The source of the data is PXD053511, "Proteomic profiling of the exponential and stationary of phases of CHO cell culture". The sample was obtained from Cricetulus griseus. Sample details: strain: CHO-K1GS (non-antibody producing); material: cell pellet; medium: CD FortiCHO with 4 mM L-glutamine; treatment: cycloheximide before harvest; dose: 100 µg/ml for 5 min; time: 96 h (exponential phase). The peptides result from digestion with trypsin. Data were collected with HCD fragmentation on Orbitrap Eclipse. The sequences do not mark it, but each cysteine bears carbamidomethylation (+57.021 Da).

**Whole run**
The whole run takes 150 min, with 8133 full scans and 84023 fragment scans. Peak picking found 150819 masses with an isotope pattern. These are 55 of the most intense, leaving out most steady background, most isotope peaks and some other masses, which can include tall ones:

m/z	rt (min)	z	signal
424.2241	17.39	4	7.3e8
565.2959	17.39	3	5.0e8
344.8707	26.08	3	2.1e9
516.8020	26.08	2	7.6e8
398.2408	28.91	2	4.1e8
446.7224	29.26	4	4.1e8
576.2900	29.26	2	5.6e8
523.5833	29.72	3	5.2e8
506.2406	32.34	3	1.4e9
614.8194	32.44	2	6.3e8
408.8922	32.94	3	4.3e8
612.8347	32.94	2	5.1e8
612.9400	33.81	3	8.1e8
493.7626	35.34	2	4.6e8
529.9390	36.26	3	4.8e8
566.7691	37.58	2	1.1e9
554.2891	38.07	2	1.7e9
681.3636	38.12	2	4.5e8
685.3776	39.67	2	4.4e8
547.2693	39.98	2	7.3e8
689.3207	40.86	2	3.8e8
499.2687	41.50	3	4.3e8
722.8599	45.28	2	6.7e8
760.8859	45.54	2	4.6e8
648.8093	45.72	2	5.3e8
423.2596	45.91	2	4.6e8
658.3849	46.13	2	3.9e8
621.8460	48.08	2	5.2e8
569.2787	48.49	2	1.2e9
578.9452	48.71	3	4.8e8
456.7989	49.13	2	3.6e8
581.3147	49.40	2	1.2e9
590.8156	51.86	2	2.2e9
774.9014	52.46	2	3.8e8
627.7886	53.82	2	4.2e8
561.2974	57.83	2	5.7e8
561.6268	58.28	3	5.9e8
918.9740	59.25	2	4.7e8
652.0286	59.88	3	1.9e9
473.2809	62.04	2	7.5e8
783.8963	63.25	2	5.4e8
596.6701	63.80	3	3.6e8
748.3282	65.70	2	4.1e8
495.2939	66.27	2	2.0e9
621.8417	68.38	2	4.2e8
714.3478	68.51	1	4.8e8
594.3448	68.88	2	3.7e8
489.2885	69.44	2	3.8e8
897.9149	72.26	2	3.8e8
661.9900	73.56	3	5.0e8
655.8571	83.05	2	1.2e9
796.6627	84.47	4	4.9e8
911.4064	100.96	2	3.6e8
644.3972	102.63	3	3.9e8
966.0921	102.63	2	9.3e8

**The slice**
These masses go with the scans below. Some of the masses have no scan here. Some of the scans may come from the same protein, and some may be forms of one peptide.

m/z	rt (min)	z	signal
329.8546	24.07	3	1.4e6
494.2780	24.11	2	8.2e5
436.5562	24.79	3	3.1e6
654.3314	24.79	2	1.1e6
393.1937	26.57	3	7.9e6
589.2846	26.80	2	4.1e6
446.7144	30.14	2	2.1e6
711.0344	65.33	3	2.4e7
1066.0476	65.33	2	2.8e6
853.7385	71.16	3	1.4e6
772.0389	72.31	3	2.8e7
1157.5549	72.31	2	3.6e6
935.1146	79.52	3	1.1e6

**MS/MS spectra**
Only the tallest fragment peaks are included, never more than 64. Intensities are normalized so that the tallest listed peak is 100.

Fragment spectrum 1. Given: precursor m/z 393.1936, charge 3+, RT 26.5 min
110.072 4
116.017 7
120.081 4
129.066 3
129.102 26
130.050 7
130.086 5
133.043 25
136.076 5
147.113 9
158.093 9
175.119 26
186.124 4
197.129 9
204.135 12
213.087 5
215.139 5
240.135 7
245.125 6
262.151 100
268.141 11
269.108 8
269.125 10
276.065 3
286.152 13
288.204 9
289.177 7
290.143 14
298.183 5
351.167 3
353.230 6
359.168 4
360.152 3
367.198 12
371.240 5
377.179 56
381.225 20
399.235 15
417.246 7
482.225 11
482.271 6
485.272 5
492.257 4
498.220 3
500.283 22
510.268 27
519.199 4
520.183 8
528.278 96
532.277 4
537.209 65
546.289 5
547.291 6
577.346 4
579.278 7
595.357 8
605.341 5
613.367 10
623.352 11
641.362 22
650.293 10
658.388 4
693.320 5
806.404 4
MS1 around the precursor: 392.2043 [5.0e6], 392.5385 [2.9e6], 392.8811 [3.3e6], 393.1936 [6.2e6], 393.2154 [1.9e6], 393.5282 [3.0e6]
Sequence: ERLELCDSR (confidence 99%)
Source protein: Cytochrome b-c1 complex subunit 6 (LOC100771461, A0A3L7I4Y0)
Fragment matches: 262.151 [y2], 528.278 [b4], 537.209 [y4], 377.179 [y3], 510.268 [b4-H2O], 175.119 [y1], 133.043 [imm. C(cam)], 500.283 [a4], 641.362 [b5], 381.225 [b3-H2O], 399.235 [b3], 286.152 [b2], 623.352 [b5-H2O], 268.141 [b2-H2O], 269.125 [b2-NH3], 613.367 [a5], 650.293 [y5], 158.093 [y1-NH3], 269.108 [y4^2], 520.183 [y4-NH3], 245.125 [y2-NH3], 371.240 [a3], 519.199 [y4-H2O], 359.168 [y3-H2O], 276.065 [int CD], 360.152 [y3-NH3]
Another precursor seems to contribute: IKELGGPDYGK/3 at m/z 392.88, with 147.113 [y1], 204.135 [y2], 367.198 [y3], 482.225 [y4], 579.278 [y5], 693.320 [y7], 806.404 [y8]

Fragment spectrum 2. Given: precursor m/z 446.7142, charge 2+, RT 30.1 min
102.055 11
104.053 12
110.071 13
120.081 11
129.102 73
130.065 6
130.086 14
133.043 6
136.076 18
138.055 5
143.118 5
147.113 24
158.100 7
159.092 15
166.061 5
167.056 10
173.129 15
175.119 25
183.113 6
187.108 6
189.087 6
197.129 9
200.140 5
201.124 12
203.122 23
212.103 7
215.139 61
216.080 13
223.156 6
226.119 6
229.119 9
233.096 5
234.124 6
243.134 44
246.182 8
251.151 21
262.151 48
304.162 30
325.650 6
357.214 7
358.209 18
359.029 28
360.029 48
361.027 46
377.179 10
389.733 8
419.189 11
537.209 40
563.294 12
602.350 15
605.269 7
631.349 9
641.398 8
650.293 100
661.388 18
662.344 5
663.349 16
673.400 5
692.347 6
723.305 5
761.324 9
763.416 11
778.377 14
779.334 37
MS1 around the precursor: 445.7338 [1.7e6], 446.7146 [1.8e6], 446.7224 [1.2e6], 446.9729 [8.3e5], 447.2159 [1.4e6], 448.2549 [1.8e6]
Compared with scan 1, this peptide measures about 285.15 Da lighter. Shared peaks include that scan's y1, y2, y3, y4 and y5. Shifted by that mass: that scan's b4 to 243.134 (b2 here).
Sequence: LELCDSR (confidence 99%)
Source protein: Cytochrome b-c1 complex subunit 6 (LOC100771461, A0A3L7I4Y0)
Fragment matches: 650.293 [y5], 215.139 [a2], 262.151 [y2], 243.134 [b2], 537.209 [y4], 779.334 [y6], 175.119 [y1], 102.055 [imm. E], 377.179 [y3], 761.324 [y6-H2O], 133.043 [imm. C(cam)], 325.650 [y5^2]

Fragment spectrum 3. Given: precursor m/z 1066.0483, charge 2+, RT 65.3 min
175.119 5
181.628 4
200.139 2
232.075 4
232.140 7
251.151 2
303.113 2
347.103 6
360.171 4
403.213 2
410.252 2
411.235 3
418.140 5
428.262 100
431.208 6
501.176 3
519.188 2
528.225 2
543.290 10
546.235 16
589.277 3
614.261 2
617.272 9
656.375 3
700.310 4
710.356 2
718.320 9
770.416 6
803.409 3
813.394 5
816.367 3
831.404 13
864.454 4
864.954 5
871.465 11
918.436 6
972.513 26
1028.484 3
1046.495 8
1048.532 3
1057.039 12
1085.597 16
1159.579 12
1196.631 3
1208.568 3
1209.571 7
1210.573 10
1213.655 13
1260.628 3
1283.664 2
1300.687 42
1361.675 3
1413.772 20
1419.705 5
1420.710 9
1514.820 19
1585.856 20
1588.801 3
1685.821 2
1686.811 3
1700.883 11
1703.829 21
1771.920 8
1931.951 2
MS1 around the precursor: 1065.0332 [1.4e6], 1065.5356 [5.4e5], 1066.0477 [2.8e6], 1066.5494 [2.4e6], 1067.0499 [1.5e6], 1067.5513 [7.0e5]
Sequence: KACADATLSQITTNIDPVGR (confidence 99%)
Source protein: a variant or close relative of Guanine nucleotide-binding protein G(I)/G(S)/G(T) subunit beta-1 (GNB1, Q6TMK6)
Fragment matches: 428.262 [y4], 1300.687 [y12], 972.513 [y9], 1703.829 [b16], 1585.856 [y15], 1413.772 [y13], 1514.820 [y14], 546.235 [b5], 1085.597 [y10], 831.404 [b8], 1213.655 [y11], 1057.039 [p-H2O^2], 1159.579 [b11], 1700.883 [y16], 871.465 [y8], 543.290 [y5], 718.320 [b7], 617.272 [b6], 1771.920 [y17], 1046.495 [b10], 232.140 [y2], 770.416 [y7], 918.436 [b9], 431.208 [b4], 347.103 [int CAD], 418.140 [int ACAD], 175.119 [y1], 813.394 [b8-H2O], 360.171 [b3], 232.075 [int AC], 700.310 [b7-H2O], 411.235 [y4-NH3], 803.409 [a8], 1588.801 [b15], 1260.628 [b12], 656.375 [y6], 1686.811 [b16-NH3], 1196.631 [y11-NH3], 1361.675 [b13], 589.277 [a6], 1028.484 [b10-H2O], 403.213 [a4], 528.225 [b5-H2O], 1931.951 [y18], 200.139 [b2], 410.252 [y4-H2O], 1283.664 [y12-NH3], 1685.821 [b16-H2O], 303.113 [int ACA]

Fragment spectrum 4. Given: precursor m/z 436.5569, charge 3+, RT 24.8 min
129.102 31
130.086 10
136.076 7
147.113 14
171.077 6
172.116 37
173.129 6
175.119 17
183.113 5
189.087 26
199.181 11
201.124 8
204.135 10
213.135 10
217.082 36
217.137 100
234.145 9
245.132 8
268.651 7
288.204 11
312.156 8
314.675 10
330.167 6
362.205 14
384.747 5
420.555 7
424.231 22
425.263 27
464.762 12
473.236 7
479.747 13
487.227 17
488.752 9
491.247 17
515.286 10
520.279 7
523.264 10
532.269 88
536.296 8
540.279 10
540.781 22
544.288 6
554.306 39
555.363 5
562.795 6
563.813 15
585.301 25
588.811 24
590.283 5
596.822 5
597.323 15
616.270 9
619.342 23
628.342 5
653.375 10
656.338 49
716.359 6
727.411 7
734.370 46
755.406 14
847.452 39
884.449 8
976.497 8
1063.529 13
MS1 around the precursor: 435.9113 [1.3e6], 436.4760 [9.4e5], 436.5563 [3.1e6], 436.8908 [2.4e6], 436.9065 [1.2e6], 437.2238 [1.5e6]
Sequence: MISEIDKEGTGK (confidence 99%)
Source protein: Centrin-2 isoform X1 (Cetn2, A0A9J7K2B6)
Fragment matches: 217.137 [a2], 532.269 [y10^2], 734.370 [y7], 847.452 [y8], 217.082 [int SE], 129.102 [y1-H2O], 189.087 [int SE-CO], 588.811 [y11^2], 619.342 [y6], 424.231 [y8^2], 491.247 [y5], 147.113 [y1], 362.205 [y4], 1063.529 [y10], 479.747 [y9-H2O^2], 523.264 [y10-H2O^2], 204.135 [y2], 130.086 [y1-NH3], 488.752 [y9^2], 976.497 [y9], 245.132 [b2], 201.124 [int IS], 312.156 [int ISE-H2O], 473.236 [y5-H2O], 716.359 [y7-H2O], 330.167 [int ISE], 173.129 [int IS-CO], 183.113 [int IS-H2O]
Another precursor seems to contribute: AIRDEAVEHIR/3 at m/z 436.91, with 175.119 [y1], 288.204 [y2], 425.263 [y3], 554.306 [y4], 585.301 [b5], 653.375 [y5], 656.338 [b6], 755.406 [b7], 884.449 [b8]

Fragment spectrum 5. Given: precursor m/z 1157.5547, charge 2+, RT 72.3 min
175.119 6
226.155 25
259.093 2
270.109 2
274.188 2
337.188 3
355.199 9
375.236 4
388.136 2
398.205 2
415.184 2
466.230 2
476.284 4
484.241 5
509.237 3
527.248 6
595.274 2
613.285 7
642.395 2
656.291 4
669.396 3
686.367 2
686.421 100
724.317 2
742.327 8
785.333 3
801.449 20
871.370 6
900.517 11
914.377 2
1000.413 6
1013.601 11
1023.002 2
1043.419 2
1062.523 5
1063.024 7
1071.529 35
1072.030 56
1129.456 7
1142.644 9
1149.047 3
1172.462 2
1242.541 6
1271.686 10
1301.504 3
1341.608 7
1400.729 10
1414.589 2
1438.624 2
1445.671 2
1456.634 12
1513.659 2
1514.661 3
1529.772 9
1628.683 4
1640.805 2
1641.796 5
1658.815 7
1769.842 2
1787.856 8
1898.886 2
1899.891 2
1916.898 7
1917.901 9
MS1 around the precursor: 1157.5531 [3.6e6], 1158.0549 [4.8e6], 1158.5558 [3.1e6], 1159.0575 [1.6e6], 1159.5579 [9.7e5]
Sequence: GDPKEEEEEEELVDPLTTVR (confidence 99%)
Source protein: Cytochrome b-c1 complex subunit 6 (LOC100771461, A0A3L7I4Y0)
Fragment matches: 686.421 [y6], 1072.030 [y18^2+i], 1071.529 [y18^2], 226.155 [int PK], 801.449 [y7], 1013.601 [y9], 900.517 [y8], 1400.729 [y12], 1271.686 [y11], 1142.644 [y10], 1529.772 [y13], 1917.901 [y16+i], 355.199 [int PKE], 1787.856 [y15], 742.327 [int PKEEEE], 1063.024 [y18-NH3^2], 613.285 [int PKEEE], 1658.815 [y14], 1916.898 [y16], 175.119 [y1], 527.248 [b5], 484.241 [int PKEE], 1062.523 [y18-H2O^2], 1641.796 [y14-NH3], 375.236 [y3], 476.284 [y4], 1628.683 [b14], 656.291 [b6], 509.237 [b5-H2O], 785.333 [b7], 669.396 [y6-NH3], 337.188 [int PKE-H2O], 1301.504 [b11], 1514.661 [b13+i], 1149.047 [p-NH3^2], 1513.659 [b13], 1414.589 [b12], 1043.419 [b9], 1023.002 [y17^2], 388.136 [int EEE], 1899.891 [y16-NH3], 914.377 [b8], 1172.462 [b10], 274.188 [y2], 259.093 [int EE], 1769.842 [y15-H2O], 270.109 [b3], 1640.805 [y14-H2O], 1898.886 [y16-H2O], 398.205 [b4]

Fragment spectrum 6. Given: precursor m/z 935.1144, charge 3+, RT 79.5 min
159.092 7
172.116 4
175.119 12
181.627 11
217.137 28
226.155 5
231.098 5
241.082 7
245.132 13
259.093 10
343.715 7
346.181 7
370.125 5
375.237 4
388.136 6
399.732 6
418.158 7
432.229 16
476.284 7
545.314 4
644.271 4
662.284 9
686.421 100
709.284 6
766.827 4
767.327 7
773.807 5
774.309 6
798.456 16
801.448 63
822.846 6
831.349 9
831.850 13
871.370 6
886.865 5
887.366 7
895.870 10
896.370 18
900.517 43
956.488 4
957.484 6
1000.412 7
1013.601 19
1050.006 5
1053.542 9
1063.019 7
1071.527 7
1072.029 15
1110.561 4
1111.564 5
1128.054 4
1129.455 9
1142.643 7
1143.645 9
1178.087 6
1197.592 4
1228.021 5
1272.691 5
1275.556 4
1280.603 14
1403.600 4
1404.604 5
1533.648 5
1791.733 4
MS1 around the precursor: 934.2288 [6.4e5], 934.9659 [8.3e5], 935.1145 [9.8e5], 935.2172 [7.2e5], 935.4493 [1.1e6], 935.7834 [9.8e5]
Compared with scan 5, the neutral mass is about 489.23 Da heavier. Recurring here: that scan's y3, y4, y6, y7, y8, y9, y10 and y18^2. Moved by the same mass: that scan's b8 to 1403.600 (b13 here).
Sequence: MLTGSGDPKEEEEEEELVDPLTTVR (confidence 99%)
Source protein: Cytochrome b-c1 complex subunit 6 (LOC100771461, A0A3L7I4Y0)
Fragment matches: 686.421 [y6], 801.448 [y7], 900.517 [y8], 217.137 [a2], 1013.601 [y9], 896.370 [b16^2+i], 1072.029 [y18^2+i], 831.850 [b15^2+i], 245.132 [b2], 175.119 [y1], 895.870 [b16^2], 259.093 [int EE], 831.349 [b15^2], 662.284 [b7], 1143.645 [y10+i], 1142.643 [y10], 1071.527 [y18^2], 346.181 [b3], 1063.019 [y18-NH3^2], 887.366 [b16-H2O^2+i], 343.715 [y6^2], 241.082 [int EE-H2O], 476.284 [y4], 388.136 [int EEE], 231.098 [int EE-CO], 370.125 [int EEE-H2O], 1404.604 [b13+i], 886.865 [b16-H2O^2], 226.155 [int PK], 375.237 [y3], 644.271 [b7-H2O], 766.827 [b14^2], 1403.600 [b13]

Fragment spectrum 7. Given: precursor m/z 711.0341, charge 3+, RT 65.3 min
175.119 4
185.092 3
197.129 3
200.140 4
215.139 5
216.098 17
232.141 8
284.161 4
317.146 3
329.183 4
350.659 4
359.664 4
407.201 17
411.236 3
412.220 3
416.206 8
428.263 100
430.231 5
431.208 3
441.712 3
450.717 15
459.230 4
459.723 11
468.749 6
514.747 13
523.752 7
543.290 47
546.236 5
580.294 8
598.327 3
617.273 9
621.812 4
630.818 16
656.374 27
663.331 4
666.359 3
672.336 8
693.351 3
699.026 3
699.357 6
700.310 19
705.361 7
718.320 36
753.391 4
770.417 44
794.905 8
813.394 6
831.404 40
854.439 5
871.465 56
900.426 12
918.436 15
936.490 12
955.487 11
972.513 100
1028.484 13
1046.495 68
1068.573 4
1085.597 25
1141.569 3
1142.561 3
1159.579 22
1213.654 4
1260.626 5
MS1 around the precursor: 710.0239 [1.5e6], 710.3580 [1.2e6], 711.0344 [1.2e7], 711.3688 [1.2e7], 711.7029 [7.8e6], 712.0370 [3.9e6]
The same neutral mass as scan 3, at another charge and at about the same time. Recurring here: scan 3's y4, y5, y6, y7, y8, y9, y10 and y11.
Sequence: KACADATLSQITTNIDPVGR (confidence 99%)
Source protein: a variant or close relative of Guanine nucleotide-binding protein G(I)/G(S)/G(T) subunit beta-1 (GNB1, Q6TMK6)
Fragment matches: 972.513 [y9], 428.263 [y4], 1046.495 [b10], 871.465 [y8], 543.290 [y5], 770.417 [y7], 831.404 [b8], 718.320 [b7], 656.374 [y6], 1085.597 [y10], 1159.579 [b11], 700.310 [b7-H2O], 216.098 [int SQ], 407.201 [b8-H2O^2], 630.818 [b12^2], 918.436 [b9], 450.717 [b9-H2O^2], 1028.484 [b10-H2O], 514.747 [b10-H2O^2], 900.426 [b9-H2O], 459.723 [b9^2], 955.487 [y9-NH3], 617.273 [b6], 580.294 [b11^2], 232.141 [y2], 416.206 [b8^2], 672.336 [b13-H2O^2], 794.905 [b15^2], 523.752 [b10^2], 705.361 [p-NH3^3], 813.394 [b8-H2O], 546.236 [b5], 430.231 [int TLSQ], 1260.626 [b12], 215.139 [int TL], 854.439 [y8-NH3], 350.659 [b7-H2O^2], 329.183 [int LSQ], 200.140 [b2], 621.812 [b12-H2O^2], 1068.573 [y10-NH3], 359.664 [b7^2], 1213.654 [y11], 753.391 [y7-NH3], 175.119 [y1], 431.208 [b4], 317.146 [int TTN], 197.129 [int PV], 598.327 [y11-H2O^2], 411.236 [y4-NH3], 1142.561 [b11-NH3], 1141.569 [b11-H2O]

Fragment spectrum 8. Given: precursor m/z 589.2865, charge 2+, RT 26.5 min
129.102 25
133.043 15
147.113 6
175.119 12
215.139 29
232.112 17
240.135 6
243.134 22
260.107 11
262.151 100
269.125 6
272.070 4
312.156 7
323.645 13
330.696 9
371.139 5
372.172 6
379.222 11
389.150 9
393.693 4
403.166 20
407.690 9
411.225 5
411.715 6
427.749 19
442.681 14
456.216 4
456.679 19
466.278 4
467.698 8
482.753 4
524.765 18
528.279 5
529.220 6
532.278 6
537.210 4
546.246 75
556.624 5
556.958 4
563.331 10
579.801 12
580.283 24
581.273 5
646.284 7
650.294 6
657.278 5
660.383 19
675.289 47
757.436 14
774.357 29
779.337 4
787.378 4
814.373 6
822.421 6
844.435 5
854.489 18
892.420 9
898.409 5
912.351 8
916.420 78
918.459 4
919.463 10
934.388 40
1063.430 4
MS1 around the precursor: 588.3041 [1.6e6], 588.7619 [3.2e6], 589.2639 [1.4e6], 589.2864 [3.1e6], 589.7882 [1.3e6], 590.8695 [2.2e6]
The same neutral mass as scan 1, in a different charge state and at about the same time. Recurring here: that scan's b4, y1, y2, y4 and y5.
Sequence: ERLELCDSR (confidence 99%)
Source protein: Cytochrome b-c1 complex subunit 6 (LOC100771461, A0A3L7I4Y0)
Fragment matches: 262.151 [y2], 916.420 [b7], 580.283 [p-H2O^2], 524.765 [y8^2], 133.043 [imm. C(cam)], 175.119 [y1], 892.420 [y7], 389.150 [int LCD], 650.294 [y5], 269.125 [b2-NH3], 528.279 [b4], 898.409 [b7-H2O], 779.337 [y6], 537.210 [y4]
Another precursor seems to contribute: LECVEPNCR/2 at m/z 588.76, with 243.134 [b2], 403.166 [b3], 546.246 [y4], 675.289 [y5], 774.357 [y6], 934.388 [y7], 1063.430 [y8]

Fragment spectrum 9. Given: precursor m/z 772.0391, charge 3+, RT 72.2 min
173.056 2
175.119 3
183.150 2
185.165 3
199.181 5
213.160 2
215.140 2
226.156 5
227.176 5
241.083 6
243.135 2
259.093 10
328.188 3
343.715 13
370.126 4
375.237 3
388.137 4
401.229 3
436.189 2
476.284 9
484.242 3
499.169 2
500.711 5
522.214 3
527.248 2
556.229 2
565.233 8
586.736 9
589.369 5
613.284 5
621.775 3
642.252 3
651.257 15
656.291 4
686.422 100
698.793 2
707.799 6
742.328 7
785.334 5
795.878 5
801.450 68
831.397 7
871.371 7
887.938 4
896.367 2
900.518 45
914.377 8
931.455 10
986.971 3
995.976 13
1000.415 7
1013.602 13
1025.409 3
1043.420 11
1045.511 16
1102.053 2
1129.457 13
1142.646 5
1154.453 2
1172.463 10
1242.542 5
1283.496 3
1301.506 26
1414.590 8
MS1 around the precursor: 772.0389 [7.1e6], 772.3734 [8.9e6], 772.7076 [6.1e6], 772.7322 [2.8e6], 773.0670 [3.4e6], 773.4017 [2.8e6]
Same neutral mass as scan 5, in a different charge state and at about the same time. Shared peaks include that scan's y1, y3, y4, y6, y7, y8, y9 and y10.
Sequence: GDPKEEEEEEELVDPLTTVR (confidence 99%)
Source protein: Cytochrome b-c1 complex subunit 6 (LOC100771461, A0A3L7I4Y0)
Fragment matches: 686.422 [y6], 801.450 [y7], 900.518 [y8], 1301.506 [b11], 651.257 [b11^2], 343.715 [y6^2], 1013.602 [y9], 1043.420 [b9], 259.093 [int EE], 1172.463 [b10], 586.736 [b10^2], 476.284 [y4], 1414.590 [b12], 914.377 [b8], 742.328 [int PKEEEE], 707.799 [b12^2], 241.083 [int EE-H2O], 1142.646 [y10], 785.334 [b7], 613.284 [int PKEEE], 589.369 [y5], 226.156 [int PK], 370.126 [int EEE-H2O], 656.291 [b6], 388.137 [int EEE], 175.119 [y1], 375.237 [y3], 522.214 [b9^2], 1283.496 [b11-H2O], 484.242 [int PKEE], 185.165 [int LV-CO], 642.252 [b11-H2O^2], 1025.409 [b9-H2O], 328.188 [int LVD], 401.229 [y7^2], 1154.453 [b10-H2O], 173.056 [b2], 213.160 [int LV], 698.793 [b12-H2O^2], 243.135 [int EL], 527.248 [b5], 215.140 [int LT], 896.367 [b8-H2O]

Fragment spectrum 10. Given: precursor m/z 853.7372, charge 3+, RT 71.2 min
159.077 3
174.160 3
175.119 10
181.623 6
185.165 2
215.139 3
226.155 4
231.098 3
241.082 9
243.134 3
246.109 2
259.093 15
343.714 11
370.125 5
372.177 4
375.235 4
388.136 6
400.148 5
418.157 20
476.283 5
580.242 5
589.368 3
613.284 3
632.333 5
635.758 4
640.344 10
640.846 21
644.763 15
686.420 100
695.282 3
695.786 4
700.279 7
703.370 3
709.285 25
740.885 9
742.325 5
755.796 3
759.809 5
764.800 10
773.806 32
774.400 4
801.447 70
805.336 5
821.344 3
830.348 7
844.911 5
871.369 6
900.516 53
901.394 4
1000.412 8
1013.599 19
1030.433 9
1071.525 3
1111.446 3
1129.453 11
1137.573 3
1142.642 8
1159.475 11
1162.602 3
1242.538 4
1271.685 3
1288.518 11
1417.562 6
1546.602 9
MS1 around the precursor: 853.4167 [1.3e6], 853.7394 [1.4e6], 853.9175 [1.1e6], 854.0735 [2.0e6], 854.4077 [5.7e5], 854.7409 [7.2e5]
Against scan 6, the neutral mass is about 244.13 Da lighter. Recurring here: scan 6's y4, y6, y6^2, y7, y8, y9, y10 and y18^2. Shifted by that mass, divided by the ion's charge: that scan's b7 to 418.157 (b5 here), b13 to 1159.475 (b11 here), b14^2 to 644.763 (b12^2 here), b15^2 to 709.285 (b13^2 here), b16^2 to 773.806 (b14^2 here).
Sequence: TGSGDPKEEEEEEELVDPLTTVR (confidence 99%)
Source protein: Cytochrome b-c1 complex subunit 6 (LOC100771461, A0A3L7I4Y0)
Fragment matches: 686.420 [y6], 801.447 [y7], 900.516 [y8], 773.806 [b14^2], 709.285 [b13^2], 418.157 [b5], 1013.599 [y9], 259.093 [int EE], 644.763 [b12^2], 1159.475 [b11], 1288.518 [b12], 343.714 [y6^2], 175.119 [y1], 764.800 [b14-H2O^2], 1546.602 [b14], 1030.433 [b10], 241.082 [int EE-H2O], 1142.642 [y10], 830.348 [b15^2], 700.279 [b13-H2O^2], 871.369 [b16-NH3^2], 388.136 [int EEE], 1417.562 [b13], 476.283 [y4], 370.125 [int EEE-H2O], 742.325 [int PKEEEE], 580.242 [b11^2], 400.148 [b5-H2O], 226.155 [int PK], 901.394 [b9], 375.235 [y3], 635.758 [b12-H2O^2], 372.177 [int EEL], 821.344 [b15-H2O^2], 1071.525 [y18^2], 589.368 [y5], 243.134 [int EL], 159.077 [b2], 613.284 [int PKEEE], 215.139 [int LT], 231.098 [int EE-CO], 1271.685 [y11], 246.109 [b3]

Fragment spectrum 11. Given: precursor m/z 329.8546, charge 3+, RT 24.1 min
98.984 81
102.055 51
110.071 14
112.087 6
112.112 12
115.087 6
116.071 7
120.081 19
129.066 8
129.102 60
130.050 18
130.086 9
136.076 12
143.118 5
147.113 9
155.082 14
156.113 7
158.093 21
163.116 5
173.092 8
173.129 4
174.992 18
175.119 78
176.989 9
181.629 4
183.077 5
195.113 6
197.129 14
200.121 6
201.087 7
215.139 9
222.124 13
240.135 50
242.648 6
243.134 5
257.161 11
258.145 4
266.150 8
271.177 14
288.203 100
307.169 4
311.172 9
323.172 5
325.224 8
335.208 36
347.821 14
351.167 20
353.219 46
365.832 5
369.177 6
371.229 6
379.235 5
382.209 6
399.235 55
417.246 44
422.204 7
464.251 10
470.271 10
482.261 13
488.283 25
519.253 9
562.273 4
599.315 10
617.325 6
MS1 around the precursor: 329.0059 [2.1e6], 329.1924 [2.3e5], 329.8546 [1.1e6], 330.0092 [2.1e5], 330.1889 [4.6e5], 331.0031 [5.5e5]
Sequence: EKIEAELR (confidence 99%)
Source protein: 14-3-3 protein zeta/delta (Ywhaz, G3HKZ1)
Fragment matches: 288.203 [y2], 175.119 [y1], 399.235 [y3-H2O], 102.055 [a1], 240.135 [b2-H2O], 353.219 [b3-H2O], 417.246 [y3], 488.283 [y4], 158.093 [y1-NH3], 271.177 [y2-NH3], 482.261 [b4-H2O], 470.271 [y4-H2O], 599.315 [y5-H2O], 215.139 [int IE-CO], 173.092 [int EA-CO], 201.087 [int EA], 112.087 [imm. R-NH3], 200.121 [y3-H2O^2], 371.229 [b3], 617.325 [y5], 183.077 [int EA-H2O], 243.134 [int IE], 258.145 [b2]

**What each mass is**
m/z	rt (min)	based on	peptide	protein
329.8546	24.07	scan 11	EKIEAELR	Ywhaz
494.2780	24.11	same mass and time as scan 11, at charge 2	EKIEAELR	Ywhaz
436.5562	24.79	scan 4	MISEIDKEGTGK	Cetn2
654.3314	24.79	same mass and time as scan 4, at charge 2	MISEIDKEGTGK	Cetn2
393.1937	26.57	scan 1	ERLELCDSR	Cytochrome b-c1 complex subunit 6 (A0A3L7I4Y0)
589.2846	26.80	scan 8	ERLELCDSR	Cytochrome b-c1 complex subunit 6 (A0A3L7I4Y0)
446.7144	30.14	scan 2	LELCDSR	Cytochrome b-c1 complex subunit 6 (A0A3L7I4Y0)
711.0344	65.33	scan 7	KACADATLSQITTNIDPVGR	a variant or close relative of GNB1
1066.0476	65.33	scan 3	KACADATLSQITTNIDPVGR	a variant or close relative of GNB1
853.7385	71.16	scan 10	TGSGDPKEEEEEEELVDPLTTVR	Cytochrome b-c1 complex subunit 6 (A0A3L7I4Y0)
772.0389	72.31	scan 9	GDPKEEEEEEELVDPLTTVR	Cytochrome b-c1 complex subunit 6 (A0A3L7I4Y0)
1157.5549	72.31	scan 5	GDPKEEEEEEELVDPLTTVR	Cytochrome b-c1 complex subunit 6 (A0A3L7I4Y0)
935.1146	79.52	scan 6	MLTGSGDPKEEEEEEELVDPLTTVR	Cytochrome b-c1 complex subunit 6 (A0A3L7I4Y0)

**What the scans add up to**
- Scans 1, 2, 5, 6, 8, 9 and 10: 5 peptides of Cytochrome b-c1 complex subunit 6 (LOC100771461, A0A3L7I4Y0). These scans cover residues 9-33 and 47-55 of its 90 residues.